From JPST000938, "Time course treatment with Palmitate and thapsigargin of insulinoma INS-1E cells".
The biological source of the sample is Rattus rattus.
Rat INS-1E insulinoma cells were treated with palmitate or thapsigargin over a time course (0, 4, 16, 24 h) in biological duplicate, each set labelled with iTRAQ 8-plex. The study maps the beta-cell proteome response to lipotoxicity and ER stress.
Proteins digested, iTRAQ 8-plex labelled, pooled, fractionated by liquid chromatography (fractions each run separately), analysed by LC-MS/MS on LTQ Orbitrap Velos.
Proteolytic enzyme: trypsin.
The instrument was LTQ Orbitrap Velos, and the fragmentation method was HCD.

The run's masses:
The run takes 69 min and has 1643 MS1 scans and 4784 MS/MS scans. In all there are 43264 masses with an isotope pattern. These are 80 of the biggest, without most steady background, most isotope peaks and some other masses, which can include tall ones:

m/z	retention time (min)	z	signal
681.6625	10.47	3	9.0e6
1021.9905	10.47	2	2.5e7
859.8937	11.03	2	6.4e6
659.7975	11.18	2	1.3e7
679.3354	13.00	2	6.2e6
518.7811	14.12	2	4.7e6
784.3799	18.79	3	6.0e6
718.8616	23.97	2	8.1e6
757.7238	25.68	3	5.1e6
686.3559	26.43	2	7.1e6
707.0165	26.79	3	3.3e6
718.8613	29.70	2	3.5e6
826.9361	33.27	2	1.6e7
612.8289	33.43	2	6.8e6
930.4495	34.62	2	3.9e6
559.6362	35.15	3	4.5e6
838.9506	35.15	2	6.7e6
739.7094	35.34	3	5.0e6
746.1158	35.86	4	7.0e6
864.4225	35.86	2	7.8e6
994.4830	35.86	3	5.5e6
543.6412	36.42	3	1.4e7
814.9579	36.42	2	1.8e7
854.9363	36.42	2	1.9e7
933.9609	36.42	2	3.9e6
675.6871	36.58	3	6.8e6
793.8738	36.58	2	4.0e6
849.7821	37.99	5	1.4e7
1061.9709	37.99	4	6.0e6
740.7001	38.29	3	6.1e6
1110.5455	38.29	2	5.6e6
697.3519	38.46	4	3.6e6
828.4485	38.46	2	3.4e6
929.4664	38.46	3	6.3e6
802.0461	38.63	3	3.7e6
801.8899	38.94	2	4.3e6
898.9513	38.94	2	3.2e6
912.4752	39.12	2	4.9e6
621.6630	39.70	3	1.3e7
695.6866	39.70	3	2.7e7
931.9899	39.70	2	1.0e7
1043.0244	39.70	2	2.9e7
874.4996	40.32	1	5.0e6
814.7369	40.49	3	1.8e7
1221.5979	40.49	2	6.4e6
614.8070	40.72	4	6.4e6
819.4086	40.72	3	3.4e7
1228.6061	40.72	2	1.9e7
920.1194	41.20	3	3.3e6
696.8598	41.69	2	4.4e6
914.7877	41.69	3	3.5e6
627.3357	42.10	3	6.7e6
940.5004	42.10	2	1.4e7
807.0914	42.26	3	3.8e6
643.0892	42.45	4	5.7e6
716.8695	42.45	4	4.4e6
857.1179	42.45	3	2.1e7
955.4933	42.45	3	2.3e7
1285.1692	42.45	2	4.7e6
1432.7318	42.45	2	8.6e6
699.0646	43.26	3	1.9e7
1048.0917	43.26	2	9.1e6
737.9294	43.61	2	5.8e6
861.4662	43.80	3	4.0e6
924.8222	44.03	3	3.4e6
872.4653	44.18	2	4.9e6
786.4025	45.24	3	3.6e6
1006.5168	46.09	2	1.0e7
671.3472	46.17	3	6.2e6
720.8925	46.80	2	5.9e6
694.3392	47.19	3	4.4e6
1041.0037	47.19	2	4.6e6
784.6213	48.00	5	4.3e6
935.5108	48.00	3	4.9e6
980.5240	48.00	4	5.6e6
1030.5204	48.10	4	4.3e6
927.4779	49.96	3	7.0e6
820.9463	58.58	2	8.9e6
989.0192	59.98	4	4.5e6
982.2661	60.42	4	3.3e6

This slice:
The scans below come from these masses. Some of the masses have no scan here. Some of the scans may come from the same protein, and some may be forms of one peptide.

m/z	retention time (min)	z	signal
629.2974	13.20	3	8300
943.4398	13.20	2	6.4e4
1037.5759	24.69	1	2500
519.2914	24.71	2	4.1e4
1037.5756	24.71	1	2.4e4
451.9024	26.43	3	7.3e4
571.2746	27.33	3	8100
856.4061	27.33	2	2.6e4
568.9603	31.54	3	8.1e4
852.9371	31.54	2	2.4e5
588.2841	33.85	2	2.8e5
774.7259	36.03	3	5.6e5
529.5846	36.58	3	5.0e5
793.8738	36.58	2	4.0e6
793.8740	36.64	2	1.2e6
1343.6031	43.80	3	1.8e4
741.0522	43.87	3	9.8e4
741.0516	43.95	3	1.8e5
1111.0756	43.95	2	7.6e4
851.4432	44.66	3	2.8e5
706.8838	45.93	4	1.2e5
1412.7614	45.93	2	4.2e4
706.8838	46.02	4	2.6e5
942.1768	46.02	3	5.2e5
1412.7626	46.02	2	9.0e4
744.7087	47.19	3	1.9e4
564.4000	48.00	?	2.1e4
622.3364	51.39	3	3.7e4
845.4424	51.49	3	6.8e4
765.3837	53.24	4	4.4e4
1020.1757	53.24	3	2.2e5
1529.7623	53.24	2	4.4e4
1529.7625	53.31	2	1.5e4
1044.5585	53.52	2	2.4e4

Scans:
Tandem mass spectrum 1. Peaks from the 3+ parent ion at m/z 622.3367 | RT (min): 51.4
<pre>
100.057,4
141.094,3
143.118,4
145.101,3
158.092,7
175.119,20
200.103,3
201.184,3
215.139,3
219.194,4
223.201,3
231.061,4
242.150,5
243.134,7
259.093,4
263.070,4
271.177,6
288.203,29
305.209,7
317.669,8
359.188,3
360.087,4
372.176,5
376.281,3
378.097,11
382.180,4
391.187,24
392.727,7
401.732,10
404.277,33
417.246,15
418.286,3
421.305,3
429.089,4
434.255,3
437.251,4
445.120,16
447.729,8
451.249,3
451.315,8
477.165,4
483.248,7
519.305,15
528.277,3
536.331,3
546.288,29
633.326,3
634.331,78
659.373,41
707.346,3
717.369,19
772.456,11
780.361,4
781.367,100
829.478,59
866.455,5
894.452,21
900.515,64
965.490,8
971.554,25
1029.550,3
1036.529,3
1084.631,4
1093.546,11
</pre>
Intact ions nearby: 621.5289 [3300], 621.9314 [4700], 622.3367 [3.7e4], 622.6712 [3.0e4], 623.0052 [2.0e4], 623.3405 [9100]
Sequence: [iTRAQ8plex]-VDDM[Oxidation]LAAGLLEELR - 99%
Labelled peaks: 158.09 = y1-NH3; 175.12 = y1; 200.10 = AAG internal; 215.14 = LE-CO internal; 231.06 = DD internal; 242.15 = AGL internal; 243.13 = LE internal; 259.09 = EE internal; 263.07 = DM[Oxidation] internal; 271.18 = y2-NH3; 288.20 = y2; 305.21 = tag ion; 372.18 = LEE internal; 378.10 = DDM[Oxidation] internal; 404.28 = b1; 417.25 = y3; 519.31 = b2; 528.28 = y4-H2O; 546.29 = y4; 634.33 = b3; 659.37 = y5; 717.37 = b4-CH4SO; 772.46 = y6; 781.37 = b4; 829.48 = y7; 866.46 = a5; 894.45 = b5; 900.52 = y8; 965.49 = b6; 971.55 = y9; 1029.55 = b8-CH4SO; 1036.53 = b7; 1084.63 = y10; 1093.55 = b8

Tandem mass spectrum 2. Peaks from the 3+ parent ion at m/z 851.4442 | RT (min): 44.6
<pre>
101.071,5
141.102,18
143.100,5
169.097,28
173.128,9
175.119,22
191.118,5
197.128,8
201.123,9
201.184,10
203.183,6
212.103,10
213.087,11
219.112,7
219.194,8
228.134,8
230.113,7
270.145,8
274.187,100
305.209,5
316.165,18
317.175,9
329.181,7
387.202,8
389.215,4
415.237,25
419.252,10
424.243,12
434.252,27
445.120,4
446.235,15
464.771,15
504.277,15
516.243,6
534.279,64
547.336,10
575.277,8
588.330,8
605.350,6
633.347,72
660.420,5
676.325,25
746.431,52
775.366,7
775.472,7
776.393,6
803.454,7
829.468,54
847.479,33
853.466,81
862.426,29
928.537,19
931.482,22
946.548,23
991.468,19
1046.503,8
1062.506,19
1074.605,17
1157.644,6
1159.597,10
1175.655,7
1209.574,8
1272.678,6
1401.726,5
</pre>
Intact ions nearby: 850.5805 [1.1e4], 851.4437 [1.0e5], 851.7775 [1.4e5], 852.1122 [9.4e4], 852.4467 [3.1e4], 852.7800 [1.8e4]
Sequence: [iTRAQ8plex]-NDVITVQTPAFAESVTEGDVR - 99%
Labelled peaks: 101.07 = imm(Q); 141.10 = PA-CO internal; 169.10 = PA internal; 173.13 = TV-CO internal; 175.12 = y1; 191.12 = AF-CO internal; 201.12 = TV internal; 212.10 = QT-H2O internal; 219.11 = AF internal; 228.13 = VQ internal; 230.11 = QT internal; 270.15 = TPA internal; 274.19 = y2; 305.21 = tag ion; 316.17 = PAF internal; 329.18 = TVQ internal; 387.20 = PAFA internal; 389.22 = y3; 419.25 = b1; 446.24 = y4; 516.24 = PAFAE internal; 534.28 = b2; 575.28 = y5; 605.35 = a3; 633.35 = b3; 676.33 = y6; 746.43 = b4; 829.47 = b5-H2O; 847.48 = b5; 862.43 = y8; 928.54 = b6-H2O; 946.55 = b6; 991.47 = y9; 1062.51 = y10; 1074.61 = b7; 1157.64 = b8-H2O; 1175.66 = b8; 1209.57 = y11

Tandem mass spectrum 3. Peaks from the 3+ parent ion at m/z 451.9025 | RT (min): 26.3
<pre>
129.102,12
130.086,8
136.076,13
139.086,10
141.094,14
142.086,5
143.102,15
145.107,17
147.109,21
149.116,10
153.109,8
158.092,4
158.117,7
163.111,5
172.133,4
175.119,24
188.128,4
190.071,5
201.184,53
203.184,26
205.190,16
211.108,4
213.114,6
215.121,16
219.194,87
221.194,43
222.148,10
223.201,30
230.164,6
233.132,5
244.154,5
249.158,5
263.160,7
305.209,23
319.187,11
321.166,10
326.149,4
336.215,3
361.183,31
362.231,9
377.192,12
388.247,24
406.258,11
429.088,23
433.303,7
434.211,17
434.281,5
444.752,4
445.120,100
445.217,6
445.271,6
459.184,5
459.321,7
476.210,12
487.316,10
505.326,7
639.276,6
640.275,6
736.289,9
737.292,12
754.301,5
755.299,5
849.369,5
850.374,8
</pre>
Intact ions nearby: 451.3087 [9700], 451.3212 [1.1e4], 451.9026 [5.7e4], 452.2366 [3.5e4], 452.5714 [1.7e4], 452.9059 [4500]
Sequence: no confident match

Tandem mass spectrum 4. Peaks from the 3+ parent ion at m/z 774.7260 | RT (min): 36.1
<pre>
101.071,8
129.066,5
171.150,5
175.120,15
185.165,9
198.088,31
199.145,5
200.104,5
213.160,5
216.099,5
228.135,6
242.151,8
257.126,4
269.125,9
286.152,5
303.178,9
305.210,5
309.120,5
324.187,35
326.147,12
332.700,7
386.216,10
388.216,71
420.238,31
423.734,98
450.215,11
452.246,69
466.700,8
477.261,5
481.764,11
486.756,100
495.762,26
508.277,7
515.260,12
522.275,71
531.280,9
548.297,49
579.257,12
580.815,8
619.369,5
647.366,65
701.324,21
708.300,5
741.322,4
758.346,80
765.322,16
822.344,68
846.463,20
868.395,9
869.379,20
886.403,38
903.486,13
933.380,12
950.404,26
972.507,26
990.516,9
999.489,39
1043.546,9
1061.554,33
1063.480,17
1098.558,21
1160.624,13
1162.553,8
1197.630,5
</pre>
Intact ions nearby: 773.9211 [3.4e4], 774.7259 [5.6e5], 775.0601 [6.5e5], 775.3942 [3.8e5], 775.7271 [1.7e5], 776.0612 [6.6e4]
Sequence: [iTRAQ8plex]-N[Deamidated]GAVQAGSAVVLQGGEEM[Oxidation]QR - 99%
Labelled peaks: 101.07 = imm(Q); 175.12 = y1; 198.09 = AGS-H2O internal; 216.10 = AGS internal; 228.14 = GAV internal; 257.13 = QAG internal; 286.15 = y2-NH3; 303.18 = y2; 305.21 = tag ion; 386.22 = y3-CH4SO; 420.24 = b1; 450.22 = y3; 466.70 = y8-H2O^2; 477.26 = b2; 515.26 = y4-CH4SO; 548.30 = b3; 579.26 = y4; 619.37 = a4; 647.37 = b4; 701.32 = y6-CH4SO; 708.30 = y5; 758.35 = y7-CH4SO; 765.32 = y6; 822.34 = y7; 846.46 = b6; 886.40 = y8-CH4SO; 903.49 = b7; 933.38 = y8-NH3; 950.40 = y8; 972.51 = b8-H2O; 990.52 = b8; 999.49 = y9-CH4SO; 1043.55 = b9-H2O; 1061.55 = b9; 1063.48 = y9; 1098.56 = y10-CH4SO; 1160.62 = b10; 1162.55 = y10; 1197.63 = y11-CH4SO

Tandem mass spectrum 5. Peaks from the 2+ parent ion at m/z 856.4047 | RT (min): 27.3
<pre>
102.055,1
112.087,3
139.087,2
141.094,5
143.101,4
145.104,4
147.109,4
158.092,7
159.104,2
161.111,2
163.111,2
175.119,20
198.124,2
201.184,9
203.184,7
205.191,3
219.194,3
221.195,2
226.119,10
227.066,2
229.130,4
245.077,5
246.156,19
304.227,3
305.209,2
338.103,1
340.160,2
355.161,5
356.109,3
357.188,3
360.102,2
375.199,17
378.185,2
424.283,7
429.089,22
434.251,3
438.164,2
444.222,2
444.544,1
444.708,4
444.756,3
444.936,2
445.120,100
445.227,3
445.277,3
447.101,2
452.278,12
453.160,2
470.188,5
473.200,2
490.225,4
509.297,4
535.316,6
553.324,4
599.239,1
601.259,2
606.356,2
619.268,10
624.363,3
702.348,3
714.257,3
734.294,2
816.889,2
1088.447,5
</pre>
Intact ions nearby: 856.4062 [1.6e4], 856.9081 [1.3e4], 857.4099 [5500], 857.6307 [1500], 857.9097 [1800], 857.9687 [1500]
Sequence: [iTRAQ8plex]-FTAPQEDEDEAR - 99%
Labelled peaks: 102.06 = imm(E); 112.09 = imm(R-NH3); 158.09 = y1-NH3; 175.12 = y1; 229.13 = y2-NH3; 246.16 = y2; 305.21 = tag ion; 355.16 = PQE internal; 357.19 = y3-H2O; 360.10 = DED internal; 375.20 = y3; 424.28 = a1; 452.28 = b1; 470.19 = PQED internal; 473.20 = y4-NH3; 490.23 = y4; 535.32 = b2-H2O; 553.32 = b2; 601.26 = y5-H2O; 606.36 = b3-H2O; 619.27 = y5; 624.36 = b3; 714.26 = PQEDED internal; 734.29 = y6; 1088.45 = y9

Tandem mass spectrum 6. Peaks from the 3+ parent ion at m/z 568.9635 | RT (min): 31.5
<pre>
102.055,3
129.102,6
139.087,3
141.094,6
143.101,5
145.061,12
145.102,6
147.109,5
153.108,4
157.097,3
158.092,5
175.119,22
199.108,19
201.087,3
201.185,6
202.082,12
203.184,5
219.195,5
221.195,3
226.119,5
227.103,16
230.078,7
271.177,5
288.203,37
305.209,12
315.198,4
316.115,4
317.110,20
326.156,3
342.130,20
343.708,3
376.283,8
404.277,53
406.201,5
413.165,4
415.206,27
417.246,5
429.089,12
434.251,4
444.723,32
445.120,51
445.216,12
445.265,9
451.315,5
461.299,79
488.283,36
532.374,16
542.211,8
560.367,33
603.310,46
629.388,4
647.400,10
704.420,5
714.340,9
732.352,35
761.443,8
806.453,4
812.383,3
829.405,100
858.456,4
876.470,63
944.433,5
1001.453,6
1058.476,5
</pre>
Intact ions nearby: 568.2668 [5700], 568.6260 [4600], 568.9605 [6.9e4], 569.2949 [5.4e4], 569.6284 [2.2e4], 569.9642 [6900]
Sequence: [iTRAQ8plex]-VGVSGGDPEDAEIR - 99%
Labelled peaks: 102.06 = imm(E); 129.10 = GV-CO internal; 145.06 = SG internal; 157.10 = GV internal; 158.09 = y1-NH3; 175.12 = y1; 199.11 = PE-CO internal; 201.09 = AE internal; 202.08 = SGG internal; 227.10 = PE internal; 230.08 = GGD internal; 271.18 = y2-NH3; 288.20 = y2; 305.21 = tag ion; 316.12 = EDA internal; 317.11 = SGGD internal; 342.13 = DPE internal; 376.28 = a1; 404.28 = b1; 406.20 = y7-H2O^2; 413.17 = PEDA internal; 415.21 = y7^2; 417.25 = y3; 461.30 = b2; 488.28 = y4; 532.37 = a3; 542.21 = PEDAE internal; 560.37 = b3; 603.31 = y5; 629.39 = b4-H2O; 647.40 = b4; 704.42 = b5; 714.34 = y6-H2O; 732.35 = y6; 761.44 = b6; 812.38 = y7-NH3; 829.41 = y7; 858.46 = b7-H2O; 876.47 = b7; 944.43 = y8; 1001.45 = y9; 1058.48 = y10

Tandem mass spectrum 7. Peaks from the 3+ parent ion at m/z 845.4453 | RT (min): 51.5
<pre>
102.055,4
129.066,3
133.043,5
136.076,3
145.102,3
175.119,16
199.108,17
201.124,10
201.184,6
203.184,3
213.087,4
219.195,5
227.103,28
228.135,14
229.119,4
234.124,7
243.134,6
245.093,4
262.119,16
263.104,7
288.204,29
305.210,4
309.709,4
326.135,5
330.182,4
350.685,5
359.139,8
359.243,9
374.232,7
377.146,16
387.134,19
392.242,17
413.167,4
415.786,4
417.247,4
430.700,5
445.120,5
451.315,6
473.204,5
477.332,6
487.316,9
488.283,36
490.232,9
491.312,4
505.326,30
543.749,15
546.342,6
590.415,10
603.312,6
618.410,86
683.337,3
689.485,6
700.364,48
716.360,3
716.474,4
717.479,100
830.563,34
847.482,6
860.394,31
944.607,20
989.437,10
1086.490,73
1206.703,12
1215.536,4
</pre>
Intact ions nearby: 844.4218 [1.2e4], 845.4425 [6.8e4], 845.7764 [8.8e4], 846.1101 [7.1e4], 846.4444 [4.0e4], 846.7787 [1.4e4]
Sequence: [iTRAQ8plex]-SLLVINFDLEPEC[Carbamidomethyl]PDAELR - 99%
Labelled peaks: 102.06 = imm(E); 133.04 = imm(C(cam)); 175.12 = y1; 199.11 = EP-CO internal; 201.12 = DL-CO internal; 213.09 = PD internal; 227.10 = EP internal; 228.14 = IN internal; 229.12 = DL internal; 234.12 = NF-CO internal; 243.13 = LE internal; 262.12 = NF internal; 263.10 = FD internal; 288.20 = y2; 305.21 = tag ion; 350.69 = y6^2; 377.15 = NFD internal; 387.13 = PEC[Carbamidomethyl] internal; 392.24 = b1; 413.17 = PDAE internal; 417.25 = y3; 430.70 = y7^2; 477.33 = a2; 487.32 = b2-H2O; 488.28 = y4; 490.23 = INFD internal; 505.33 = b2; 543.75 = y9^2; 590.42 = a3; 603.31 = y5; 618.41 = b3; 683.34 = y6-NH3; 689.49 = a4; 700.36 = y6; 717.48 = b4; 830.56 = b5; 860.39 = y7; 944.61 = b6; 989.44 = y8; 1086.49 = y9; 1206.70 = b8; 1215.54 = y10

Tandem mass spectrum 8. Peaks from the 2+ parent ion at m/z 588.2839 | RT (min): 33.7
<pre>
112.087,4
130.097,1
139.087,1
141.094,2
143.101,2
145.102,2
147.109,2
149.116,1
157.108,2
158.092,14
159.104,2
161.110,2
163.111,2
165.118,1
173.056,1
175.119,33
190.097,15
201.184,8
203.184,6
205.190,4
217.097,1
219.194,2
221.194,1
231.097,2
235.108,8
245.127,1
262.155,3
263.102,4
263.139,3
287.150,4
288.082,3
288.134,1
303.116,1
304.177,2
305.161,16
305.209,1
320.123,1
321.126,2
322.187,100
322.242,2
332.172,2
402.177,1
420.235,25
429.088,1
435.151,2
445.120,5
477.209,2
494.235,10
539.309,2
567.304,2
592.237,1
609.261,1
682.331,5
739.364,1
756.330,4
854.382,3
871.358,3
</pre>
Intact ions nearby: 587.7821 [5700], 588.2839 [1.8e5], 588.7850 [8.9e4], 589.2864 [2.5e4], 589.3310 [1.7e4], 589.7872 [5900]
Sequence: [iTRAQ8plex]-DFN[Deamidated]GDFR - 99%
Labelled peaks: 112.09 = imm(R-NH3); 157.11 = y1-H2O; 158.09 = y1-NH3; 173.06 = N[Deamidated]G internal; 175.12 = y1; 235.11 = FN[Deamidated]-CO internal; 263.10 = FN[Deamidated] internal; 288.08 = N[Deamidated]GD internal; 304.18 = y2-H2O; 305.16 = y2-NH3; 305.21 = tag ion; 320.12 = FN[Deamidated]G internal; 322.19 = y2; 420.24 = b1; 435.15 = FN[Deamidated]GD internal; 477.21 = y4-NH3; 494.24 = y4; 539.31 = a2; 567.30 = b2; 592.24 = y5-NH3; 609.26 = y5; 682.33 = b3; 756.33 = y6; 854.38 = b5

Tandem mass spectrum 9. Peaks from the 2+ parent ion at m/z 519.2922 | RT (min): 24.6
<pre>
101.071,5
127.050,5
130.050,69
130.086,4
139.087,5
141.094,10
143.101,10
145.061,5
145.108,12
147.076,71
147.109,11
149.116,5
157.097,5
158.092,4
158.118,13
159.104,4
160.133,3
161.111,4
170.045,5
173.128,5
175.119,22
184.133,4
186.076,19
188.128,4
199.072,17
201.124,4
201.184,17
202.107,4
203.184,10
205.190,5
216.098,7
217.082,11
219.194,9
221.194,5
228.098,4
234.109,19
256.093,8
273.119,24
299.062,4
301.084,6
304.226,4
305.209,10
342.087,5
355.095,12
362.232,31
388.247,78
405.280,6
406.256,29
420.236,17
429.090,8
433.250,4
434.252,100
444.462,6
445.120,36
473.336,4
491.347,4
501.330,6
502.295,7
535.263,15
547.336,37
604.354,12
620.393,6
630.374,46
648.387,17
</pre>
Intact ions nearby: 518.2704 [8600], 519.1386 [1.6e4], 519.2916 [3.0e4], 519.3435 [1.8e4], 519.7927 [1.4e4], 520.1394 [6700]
Sequence: [iTRAQ8plex]-ELTVGSQ - 98%
Labelled peaks: 101.07 = imm(Q); 127.05 = GS-H2O internal; 130.05 = y1-NH3; 145.06 = GS internal; 147.08 = y1; 157.10 = VG internal; 173.13 = TV-CO internal; 201.12 = TV internal; 216.10 = y2-H2O; 217.08 = y2-NH3; 234.11 = y2; 273.12 = y3-H2O; 305.21 = tag ion; 406.26 = a1; 434.25 = b1; 547.34 = b2; 620.39 = a3; 630.37 = b3-H2O; 648.39 = b3

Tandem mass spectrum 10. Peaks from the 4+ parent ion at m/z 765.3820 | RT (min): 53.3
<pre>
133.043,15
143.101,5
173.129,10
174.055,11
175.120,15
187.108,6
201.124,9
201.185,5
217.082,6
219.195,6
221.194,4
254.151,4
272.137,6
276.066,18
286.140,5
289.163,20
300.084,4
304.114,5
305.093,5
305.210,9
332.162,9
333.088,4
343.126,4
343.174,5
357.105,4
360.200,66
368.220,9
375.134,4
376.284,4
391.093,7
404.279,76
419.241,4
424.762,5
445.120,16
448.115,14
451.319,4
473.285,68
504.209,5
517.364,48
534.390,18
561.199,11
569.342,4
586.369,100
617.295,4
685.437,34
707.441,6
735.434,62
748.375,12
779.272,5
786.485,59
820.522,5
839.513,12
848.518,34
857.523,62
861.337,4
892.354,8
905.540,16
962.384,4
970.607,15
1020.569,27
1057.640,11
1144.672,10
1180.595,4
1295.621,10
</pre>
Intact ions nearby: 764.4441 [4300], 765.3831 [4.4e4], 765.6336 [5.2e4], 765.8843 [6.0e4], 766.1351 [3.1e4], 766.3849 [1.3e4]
Sequence: [iTRAQ8plex]-VLW[Dioxidation]LGDC[Carbamidomethyl]DVTDSGC[Carbamidomethyl]SSLATVLLANR - 90%
Labelled peaks: 133.04 = imm(C(cam)); 173.13 = VT-CO internal; 175.12 = y1; 201.12 = VT internal; 217.08 = TD internal; 272.14 = y2-NH3; 276.07 = DC[Carbamidomethyl] internal; 286.14 = LGD internal; 289.16 = y2; 304.11 = TDS internal; 305.09 = SGC[Carbamidomethyl] internal; 305.21 = tag ion; 332.16 = LW[Dioxidation] internal; 333.09 = GDC[Carbamidomethyl] internal; 343.17 = y3-NH3; 360.20 = y3; 375.13 = C[Carbamidomethyl]DV internal; 376.28 = a1; 391.09 = DC[Carbamidomethyl]D internal; 404.28 = b1; 448.12 = GDC[Carbamidomethyl]D internal; 473.29 = y4; 504.21 = W[Dioxidation]LGD internal; 517.36 = b2; 569.34 = y5-NH3; 586.37 = y5; 685.44 = y6; 707.44 = a3; 735.43 = b3; 786.49 = y7; 820.52 = a4; 839.51 = y8-H2O; 848.52 = b4; 857.52 = y8; 905.54 = b5; 970.61 = y9; 1020.57 = b6; 1057.64 = y10; 1144.67 = y11; 1180.60 = b7; 1295.62 = b8

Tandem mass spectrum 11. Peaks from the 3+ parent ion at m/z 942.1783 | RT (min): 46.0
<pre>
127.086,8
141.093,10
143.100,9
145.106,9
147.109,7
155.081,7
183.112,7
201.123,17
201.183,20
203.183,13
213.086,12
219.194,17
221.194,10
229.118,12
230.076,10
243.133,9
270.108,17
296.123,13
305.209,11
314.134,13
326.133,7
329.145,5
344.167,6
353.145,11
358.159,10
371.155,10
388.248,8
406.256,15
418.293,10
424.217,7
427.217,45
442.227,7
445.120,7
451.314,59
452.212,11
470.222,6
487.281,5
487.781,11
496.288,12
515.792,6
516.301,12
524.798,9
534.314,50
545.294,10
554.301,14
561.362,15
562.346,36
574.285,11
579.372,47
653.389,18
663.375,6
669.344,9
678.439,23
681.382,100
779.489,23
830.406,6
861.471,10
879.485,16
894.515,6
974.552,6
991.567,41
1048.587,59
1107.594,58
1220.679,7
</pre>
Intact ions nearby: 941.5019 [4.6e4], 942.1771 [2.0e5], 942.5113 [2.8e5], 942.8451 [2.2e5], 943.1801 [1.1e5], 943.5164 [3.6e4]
Sequence: [iTRAQ8plex]-TQFPTLDIEVDGGVGPDTVQK[iTRAQ8plex] - 99%
Labelled peaks: 127.09 = GP-CO internal; 155.08 = GP internal; 183.11 = TV-H2O internal; 201.12 = TV internal; 213.09 = PD internal; 229.12 = LD internal; 230.08 = DGG internal; 243.13 = IE internal; 270.11 = GPD internal; 296.12 = PDT-H2O internal; 305.21 = tag ion; 314.13 = PDT internal; 329.15 = VDGG internal; 358.16 = DIE internal; 371.16 = GPDT internal; 406.26 = b1; 427.22 = PTLD internal; 451.31 = y1; 487.28 = y6-H2O^2; 487.78 = y6-NH3^2; 496.29 = y6^2; 515.79 = y7-H2O^2; 516.30 = b2-H2O; 524.80 = y7^2; 534.31 = b2; 561.36 = y2-H2O; 562.35 = y2-NH3; 579.37 = y2; 653.39 = a3; 663.38 = b3-H2O; 669.34 = PTLDIE internal; 678.44 = y3; 681.38 = b3; 779.49 = y4; 861.47 = b5-H2O; 879.49 = b5; 894.52 = y5; 974.55 = b6-H2O; 991.57 = y6; 1048.59 = y7; 1107.59 = b7; 1220.68 = b8

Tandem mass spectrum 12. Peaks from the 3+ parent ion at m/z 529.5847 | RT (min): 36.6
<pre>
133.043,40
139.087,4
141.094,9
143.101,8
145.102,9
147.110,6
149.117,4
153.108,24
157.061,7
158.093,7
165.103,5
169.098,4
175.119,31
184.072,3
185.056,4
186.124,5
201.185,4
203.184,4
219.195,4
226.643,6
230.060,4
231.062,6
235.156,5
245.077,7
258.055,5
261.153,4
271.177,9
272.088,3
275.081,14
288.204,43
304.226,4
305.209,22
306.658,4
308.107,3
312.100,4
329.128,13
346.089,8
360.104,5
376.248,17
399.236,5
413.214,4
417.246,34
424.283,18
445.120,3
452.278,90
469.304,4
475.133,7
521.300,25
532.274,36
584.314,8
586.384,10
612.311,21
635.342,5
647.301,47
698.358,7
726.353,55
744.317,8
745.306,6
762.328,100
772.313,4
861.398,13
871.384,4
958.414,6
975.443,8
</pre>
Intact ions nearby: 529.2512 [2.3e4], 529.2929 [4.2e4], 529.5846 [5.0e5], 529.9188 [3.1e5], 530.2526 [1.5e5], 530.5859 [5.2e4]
Sequence: [iTRAQ8plex]-FC[Carbamidomethyl]NVDDDELR - 99%
Labelled peaks: 133.04 = imm(C(cam)); 158.09 = y1-NH3; 175.12 = y1; 231.06 = DD internal; 245.08 = DE internal; 271.18 = y2-NH3; 275.08 = C[Carbamidomethyl]N internal; 288.20 = y2; 305.21 = tag ion; 346.09 = DDD internal; 360.10 = DDE internal; 399.24 = y3-H2O; 417.25 = y3; 424.28 = a1; 452.28 = b1; 475.13 = DDDE internal; 532.27 = y4; 584.31 = a2; 612.31 = b2; 647.30 = y5; 698.36 = a3; 726.35 = b3; 744.32 = y6-H2O; 745.31 = y6-NH3; 762.33 = y6; 861.40 = y7; 958.41 = y8-NH3; 975.44 = y8

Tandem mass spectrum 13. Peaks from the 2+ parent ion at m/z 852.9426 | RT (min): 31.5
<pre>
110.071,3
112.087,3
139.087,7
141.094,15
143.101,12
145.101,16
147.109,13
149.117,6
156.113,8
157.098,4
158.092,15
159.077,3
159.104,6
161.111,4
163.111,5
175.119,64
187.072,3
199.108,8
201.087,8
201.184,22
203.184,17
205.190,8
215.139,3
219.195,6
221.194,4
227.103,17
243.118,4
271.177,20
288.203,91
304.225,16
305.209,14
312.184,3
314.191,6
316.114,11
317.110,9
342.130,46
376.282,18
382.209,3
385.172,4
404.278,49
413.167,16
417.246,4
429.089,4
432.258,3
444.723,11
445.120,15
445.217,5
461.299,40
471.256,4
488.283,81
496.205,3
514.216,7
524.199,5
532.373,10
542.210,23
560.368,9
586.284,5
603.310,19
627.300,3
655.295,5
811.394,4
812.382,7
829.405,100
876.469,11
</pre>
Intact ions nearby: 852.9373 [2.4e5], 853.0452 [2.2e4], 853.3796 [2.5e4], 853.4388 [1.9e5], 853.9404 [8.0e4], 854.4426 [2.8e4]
Same neutral mass as scan 6, at another charge and at about the same time. The peaks in common include that scan's b3, b7, y1, y2, y3, y4, y5 and y7.
Sequence: [iTRAQ8plex]-VGVSGGDPEDAEIR - 99%
Labelled peaks: 112.09 = imm(R-NH3); 157.10 = GV internal; 158.09 = y1-NH3; 159.08 = DA-CO internal; 175.12 = y1; 187.07 = DA internal; 199.11 = PE-CO internal; 201.09 = AE internal; 227.10 = PE internal; 271.18 = y2-NH3; 288.20 = y2; 305.21 = tag ion; 316.11 = EDA internal; 317.11 = SGGD internal; 342.13 = DPE internal; 376.28 = a1; 404.28 = b1; 413.17 = PEDA internal; 417.25 = y3; 461.30 = b2; 471.26 = y4-NH3; 488.28 = y4; 532.37 = a3; 542.21 = PEDAE internal; 560.37 = b3; 586.28 = y5-NH3; 603.31 = y5; 655.30 = PEDAEI internal; 811.39 = y7-H2O; 812.38 = y7-NH3; 829.41 = y7; 876.47 = b7

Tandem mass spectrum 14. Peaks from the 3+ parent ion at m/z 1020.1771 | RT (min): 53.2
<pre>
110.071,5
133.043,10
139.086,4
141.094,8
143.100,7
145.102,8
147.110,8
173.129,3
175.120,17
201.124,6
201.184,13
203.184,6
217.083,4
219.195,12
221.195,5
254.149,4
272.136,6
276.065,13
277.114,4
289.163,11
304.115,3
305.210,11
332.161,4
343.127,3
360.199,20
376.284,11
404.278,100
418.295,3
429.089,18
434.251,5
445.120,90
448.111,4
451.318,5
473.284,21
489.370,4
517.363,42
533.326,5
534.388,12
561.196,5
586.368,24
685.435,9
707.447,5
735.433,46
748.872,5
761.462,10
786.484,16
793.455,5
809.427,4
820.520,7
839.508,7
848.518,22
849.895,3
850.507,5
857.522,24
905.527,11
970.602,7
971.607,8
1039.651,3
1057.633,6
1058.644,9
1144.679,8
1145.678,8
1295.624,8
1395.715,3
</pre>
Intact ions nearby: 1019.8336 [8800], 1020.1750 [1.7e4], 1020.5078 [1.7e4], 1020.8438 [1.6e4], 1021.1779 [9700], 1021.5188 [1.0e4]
Same neutral mass as scan 10, in a different charge state and at about the same time. Shared peaks include scan 10's y4, y5, y6, y7, y8, y9, y10 and y11.
Sequence: [iTRAQ8plex]-VLW[Dioxidation]LGDC[Carbamidomethyl]DVTDSGC[Carbamidomethyl]SSLATVLLANR - 90%
Labelled peaks: 133.04 = imm(C(cam)); 173.13 = VT-CO internal; 175.12 = y1; 201.12 = VT internal; 217.08 = TD internal; 272.14 = y2-NH3; 276.07 = DC[Carbamidomethyl] internal; 289.16 = y2; 304.12 = TDS internal; 305.21 = tag ion; 332.16 = LW[Dioxidation] internal; 360.20 = y3; 376.28 = a1; 404.28 = b1; 448.11 = GDC[Carbamidomethyl]D internal; 473.28 = y4; 489.37 = a2; 517.36 = b2; 586.37 = y5; 685.44 = y6; 707.45 = a3; 735.43 = b3; 786.48 = y7; 820.52 = a4; 839.51 = y8-H2O; 848.52 = b4; 857.52 = y8; 905.53 = b5; 970.60 = y9; 971.61 = y9+i; 1057.63 = y10; 1144.68 = y11; 1145.68 = y11+i; 1295.62 = b8

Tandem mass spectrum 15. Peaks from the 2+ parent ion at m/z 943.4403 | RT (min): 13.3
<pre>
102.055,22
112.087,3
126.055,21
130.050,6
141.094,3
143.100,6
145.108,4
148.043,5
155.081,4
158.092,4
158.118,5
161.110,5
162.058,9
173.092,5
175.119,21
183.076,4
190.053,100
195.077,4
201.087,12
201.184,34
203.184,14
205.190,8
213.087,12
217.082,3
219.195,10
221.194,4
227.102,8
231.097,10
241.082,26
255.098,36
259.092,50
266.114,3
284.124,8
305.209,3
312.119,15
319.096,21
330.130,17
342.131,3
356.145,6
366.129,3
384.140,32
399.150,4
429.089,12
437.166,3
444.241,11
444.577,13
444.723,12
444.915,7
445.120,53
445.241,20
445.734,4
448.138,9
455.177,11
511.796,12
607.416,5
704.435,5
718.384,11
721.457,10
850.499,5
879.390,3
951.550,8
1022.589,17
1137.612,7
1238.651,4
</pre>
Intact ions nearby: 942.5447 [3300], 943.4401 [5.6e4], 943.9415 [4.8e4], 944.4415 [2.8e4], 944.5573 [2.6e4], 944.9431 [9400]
Sequence: [Acetyl]-M[Oxidation]EEAETDATENK[iTRAQ8plex]R - 99%
Labelled peaks: 102.06 = imm(E); 112.09 = imm(R-NH3); 158.09 = y1-NH3; 162.06 = a1; 175.12 = y1; 190.05 = b1; 255.10 = b2-CH4SO; 305.21 = tag ion; 312.12 = EEA-H2O internal; 319.10 = b2; 330.13 = EEA internal; 384.14 = b3-CH4SO; 448.14 = b3; 455.18 = b4-CH4SO; 511.80 = y6^2; 607.42 = y2; 704.44 = y3-NH3; 721.46 = y3; 850.50 = y4; 951.55 = y5; 1022.59 = y6; 1137.61 = y7; 1238.65 = y8

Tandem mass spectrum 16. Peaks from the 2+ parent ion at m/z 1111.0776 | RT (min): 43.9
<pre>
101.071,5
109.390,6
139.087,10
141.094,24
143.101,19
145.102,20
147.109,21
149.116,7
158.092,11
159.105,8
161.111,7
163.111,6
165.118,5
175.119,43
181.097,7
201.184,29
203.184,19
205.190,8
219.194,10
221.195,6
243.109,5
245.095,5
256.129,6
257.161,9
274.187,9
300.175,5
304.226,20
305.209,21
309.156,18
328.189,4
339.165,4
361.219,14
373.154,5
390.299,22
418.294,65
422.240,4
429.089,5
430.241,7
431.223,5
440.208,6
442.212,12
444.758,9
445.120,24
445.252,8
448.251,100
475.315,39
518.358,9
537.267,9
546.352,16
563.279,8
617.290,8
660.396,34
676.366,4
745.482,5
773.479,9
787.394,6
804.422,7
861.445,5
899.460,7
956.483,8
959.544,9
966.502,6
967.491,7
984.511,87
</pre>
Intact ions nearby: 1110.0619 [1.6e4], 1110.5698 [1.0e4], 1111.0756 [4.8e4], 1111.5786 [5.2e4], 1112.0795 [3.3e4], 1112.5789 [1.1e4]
Sequence: [iTRAQ8plex]-IGANLADVDPM[Oxidation]QLDSSVR - 99%
Labelled peaks: 101.07 = imm(Q); 158.09 = y1-NH3; 175.12 = y1; 243.11 = GAN internal; 245.10 = PM[Oxidation] internal; 257.16 = y2-NH3; 274.19 = y2; 305.21 = tag ion; 361.22 = y3; 373.15 = PM[Oxidation]Q internal; 390.30 = a1; 418.29 = b1; 430.24 = y4-H2O; 431.22 = y4-NH3; 448.25 = y4; 475.32 = b2; 518.36 = a3; 546.35 = b3; 563.28 = y5; 660.40 = b4; 676.37 = y6; 745.48 = a5; 773.48 = b5; 787.39 = y7-NH3; 804.42 = y7; 959.54 = b7; 984.51 = y9-CH4SO

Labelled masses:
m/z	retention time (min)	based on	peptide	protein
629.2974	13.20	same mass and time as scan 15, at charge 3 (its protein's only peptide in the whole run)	[Acetyl]-M[Oxidation]EEAETDATENK[iTRAQ8plex]R	Pcgf6 (rests on one peptide)
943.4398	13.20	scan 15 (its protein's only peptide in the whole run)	[Acetyl]-M[Oxidation]EEAETDATENK[iTRAQ8plex]R	Pcgf6 (rests on one peptide)
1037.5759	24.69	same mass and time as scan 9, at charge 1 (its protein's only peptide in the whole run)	[iTRAQ8plex]-ELTVGSQ	Nup98 (rests on one peptide)
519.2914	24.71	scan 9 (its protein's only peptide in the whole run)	[iTRAQ8plex]-ELTVGSQ	Nup98 (rests on one peptide)
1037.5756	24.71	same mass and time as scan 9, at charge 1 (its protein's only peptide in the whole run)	[iTRAQ8plex]-ELTVGSQ	Nup98 (rests on one peptide)
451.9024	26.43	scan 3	not assigned	-
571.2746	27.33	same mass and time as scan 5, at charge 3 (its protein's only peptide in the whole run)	[iTRAQ8plex]-FTAPQEDEDEAR	Mast1 (rests on one peptide)
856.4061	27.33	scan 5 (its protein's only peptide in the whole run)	[iTRAQ8plex]-FTAPQEDEDEAR	Mast1 (rests on one peptide)
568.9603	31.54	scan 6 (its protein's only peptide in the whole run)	[iTRAQ8plex]-VGVSGGDPEDAEIR	Man1a2 (rests on one peptide)
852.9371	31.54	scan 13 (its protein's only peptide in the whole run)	[iTRAQ8plex]-VGVSGGDPEDAEIR	Man1a2 (rests on one peptide)
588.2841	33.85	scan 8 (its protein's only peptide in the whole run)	[iTRAQ8plex]-DFN[Deamidated]GDFR	Sec23b (rests on one peptide)
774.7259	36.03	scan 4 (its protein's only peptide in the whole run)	[iTRAQ8plex]-N[Deamidated]GAVQAGSAVVLQGGEEM[Oxidation]QR	Pepd (rests on one peptide)
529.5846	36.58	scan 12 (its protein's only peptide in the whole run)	[iTRAQ8plex]-FC[Carbamidomethyl]NVDDDELR	Cand1 (rests on one peptide)
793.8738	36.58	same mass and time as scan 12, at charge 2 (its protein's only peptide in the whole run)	[iTRAQ8plex]-FC[Carbamidomethyl]NVDDDELR	Cand1 (rests on one peptide)
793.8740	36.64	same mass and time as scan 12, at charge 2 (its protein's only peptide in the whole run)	[iTRAQ8plex]-FC[Carbamidomethyl]NVDDDELR	Cand1 (rests on one peptide)
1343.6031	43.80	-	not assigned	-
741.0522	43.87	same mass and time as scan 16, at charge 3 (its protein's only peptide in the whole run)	[iTRAQ8plex]-IGANLADVDPM[Oxidation]QLDSSVR	Atad2 (rests on one peptide)
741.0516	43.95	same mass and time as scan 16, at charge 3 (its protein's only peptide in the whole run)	[iTRAQ8plex]-IGANLADVDPM[Oxidation]QLDSSVR	Atad2 (rests on one peptide)
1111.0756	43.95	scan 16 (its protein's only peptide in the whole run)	[iTRAQ8plex]-IGANLADVDPM[Oxidation]QLDSSVR	Atad2 (rests on one peptide)
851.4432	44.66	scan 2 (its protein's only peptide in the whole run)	[iTRAQ8plex]-NDVITVQTPAFAESVTEGDVR	Dlst (rests on one peptide)
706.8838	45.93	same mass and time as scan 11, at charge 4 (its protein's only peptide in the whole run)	[iTRAQ8plex]-TQFPTLDIEVDGGVGPDTVQK[iTRAQ8plex]	Rpe (rests on one peptide)
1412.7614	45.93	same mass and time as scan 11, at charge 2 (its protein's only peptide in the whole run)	[iTRAQ8plex]-TQFPTLDIEVDGGVGPDTVQK[iTRAQ8plex]	Rpe (rests on one peptide)
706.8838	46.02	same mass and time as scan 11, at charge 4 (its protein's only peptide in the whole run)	[iTRAQ8plex]-TQFPTLDIEVDGGVGPDTVQK[iTRAQ8plex]	Rpe (rests on one peptide)
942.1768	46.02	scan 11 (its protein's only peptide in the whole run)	[iTRAQ8plex]-TQFPTLDIEVDGGVGPDTVQK[iTRAQ8plex]	Rpe (rests on one peptide)
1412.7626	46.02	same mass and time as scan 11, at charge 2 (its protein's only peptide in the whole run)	[iTRAQ8plex]-TQFPTLDIEVDGGVGPDTVQK[iTRAQ8plex]	Rpe (rests on one peptide)
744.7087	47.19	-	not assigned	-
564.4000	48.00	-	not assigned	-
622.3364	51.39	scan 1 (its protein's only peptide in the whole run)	[iTRAQ8plex]-VDDM[Oxidation]LAAGLLEELR	Trit1 (rests on one peptide)
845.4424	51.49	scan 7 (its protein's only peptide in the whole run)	[iTRAQ8plex]-SLLVINFDLEPEC[Carbamidomethyl]PDAELR	Sphkap (rests on one peptide)
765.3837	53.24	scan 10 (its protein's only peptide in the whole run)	[iTRAQ8plex]-VLW[Dioxidation]LGDC[Carbamidomethyl]DVTDSGC[Carbamidomethyl]SSLATVLLANR	Rnh1 (rests on one peptide)
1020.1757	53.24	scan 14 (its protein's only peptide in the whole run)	[iTRAQ8plex]-VLW[Dioxidation]LGDC[Carbamidomethyl]DVTDSGC[Carbamidomethyl]SSLATVLLANR	Rnh1 (rests on one peptide)
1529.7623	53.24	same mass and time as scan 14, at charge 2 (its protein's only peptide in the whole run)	[iTRAQ8plex]-VLW[Dioxidation]LGDC[Carbamidomethyl]DVTDSGC[Carbamidomethyl]SSLATVLLANR	Rnh1 (rests on one peptide)
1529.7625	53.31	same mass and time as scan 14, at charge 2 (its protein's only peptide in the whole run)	[iTRAQ8plex]-VLW[Dioxidation]LGDC[Carbamidomethyl]DVTDSGC[Carbamidomethyl]SSLATVLLANR	Rnh1 (rests on one peptide)
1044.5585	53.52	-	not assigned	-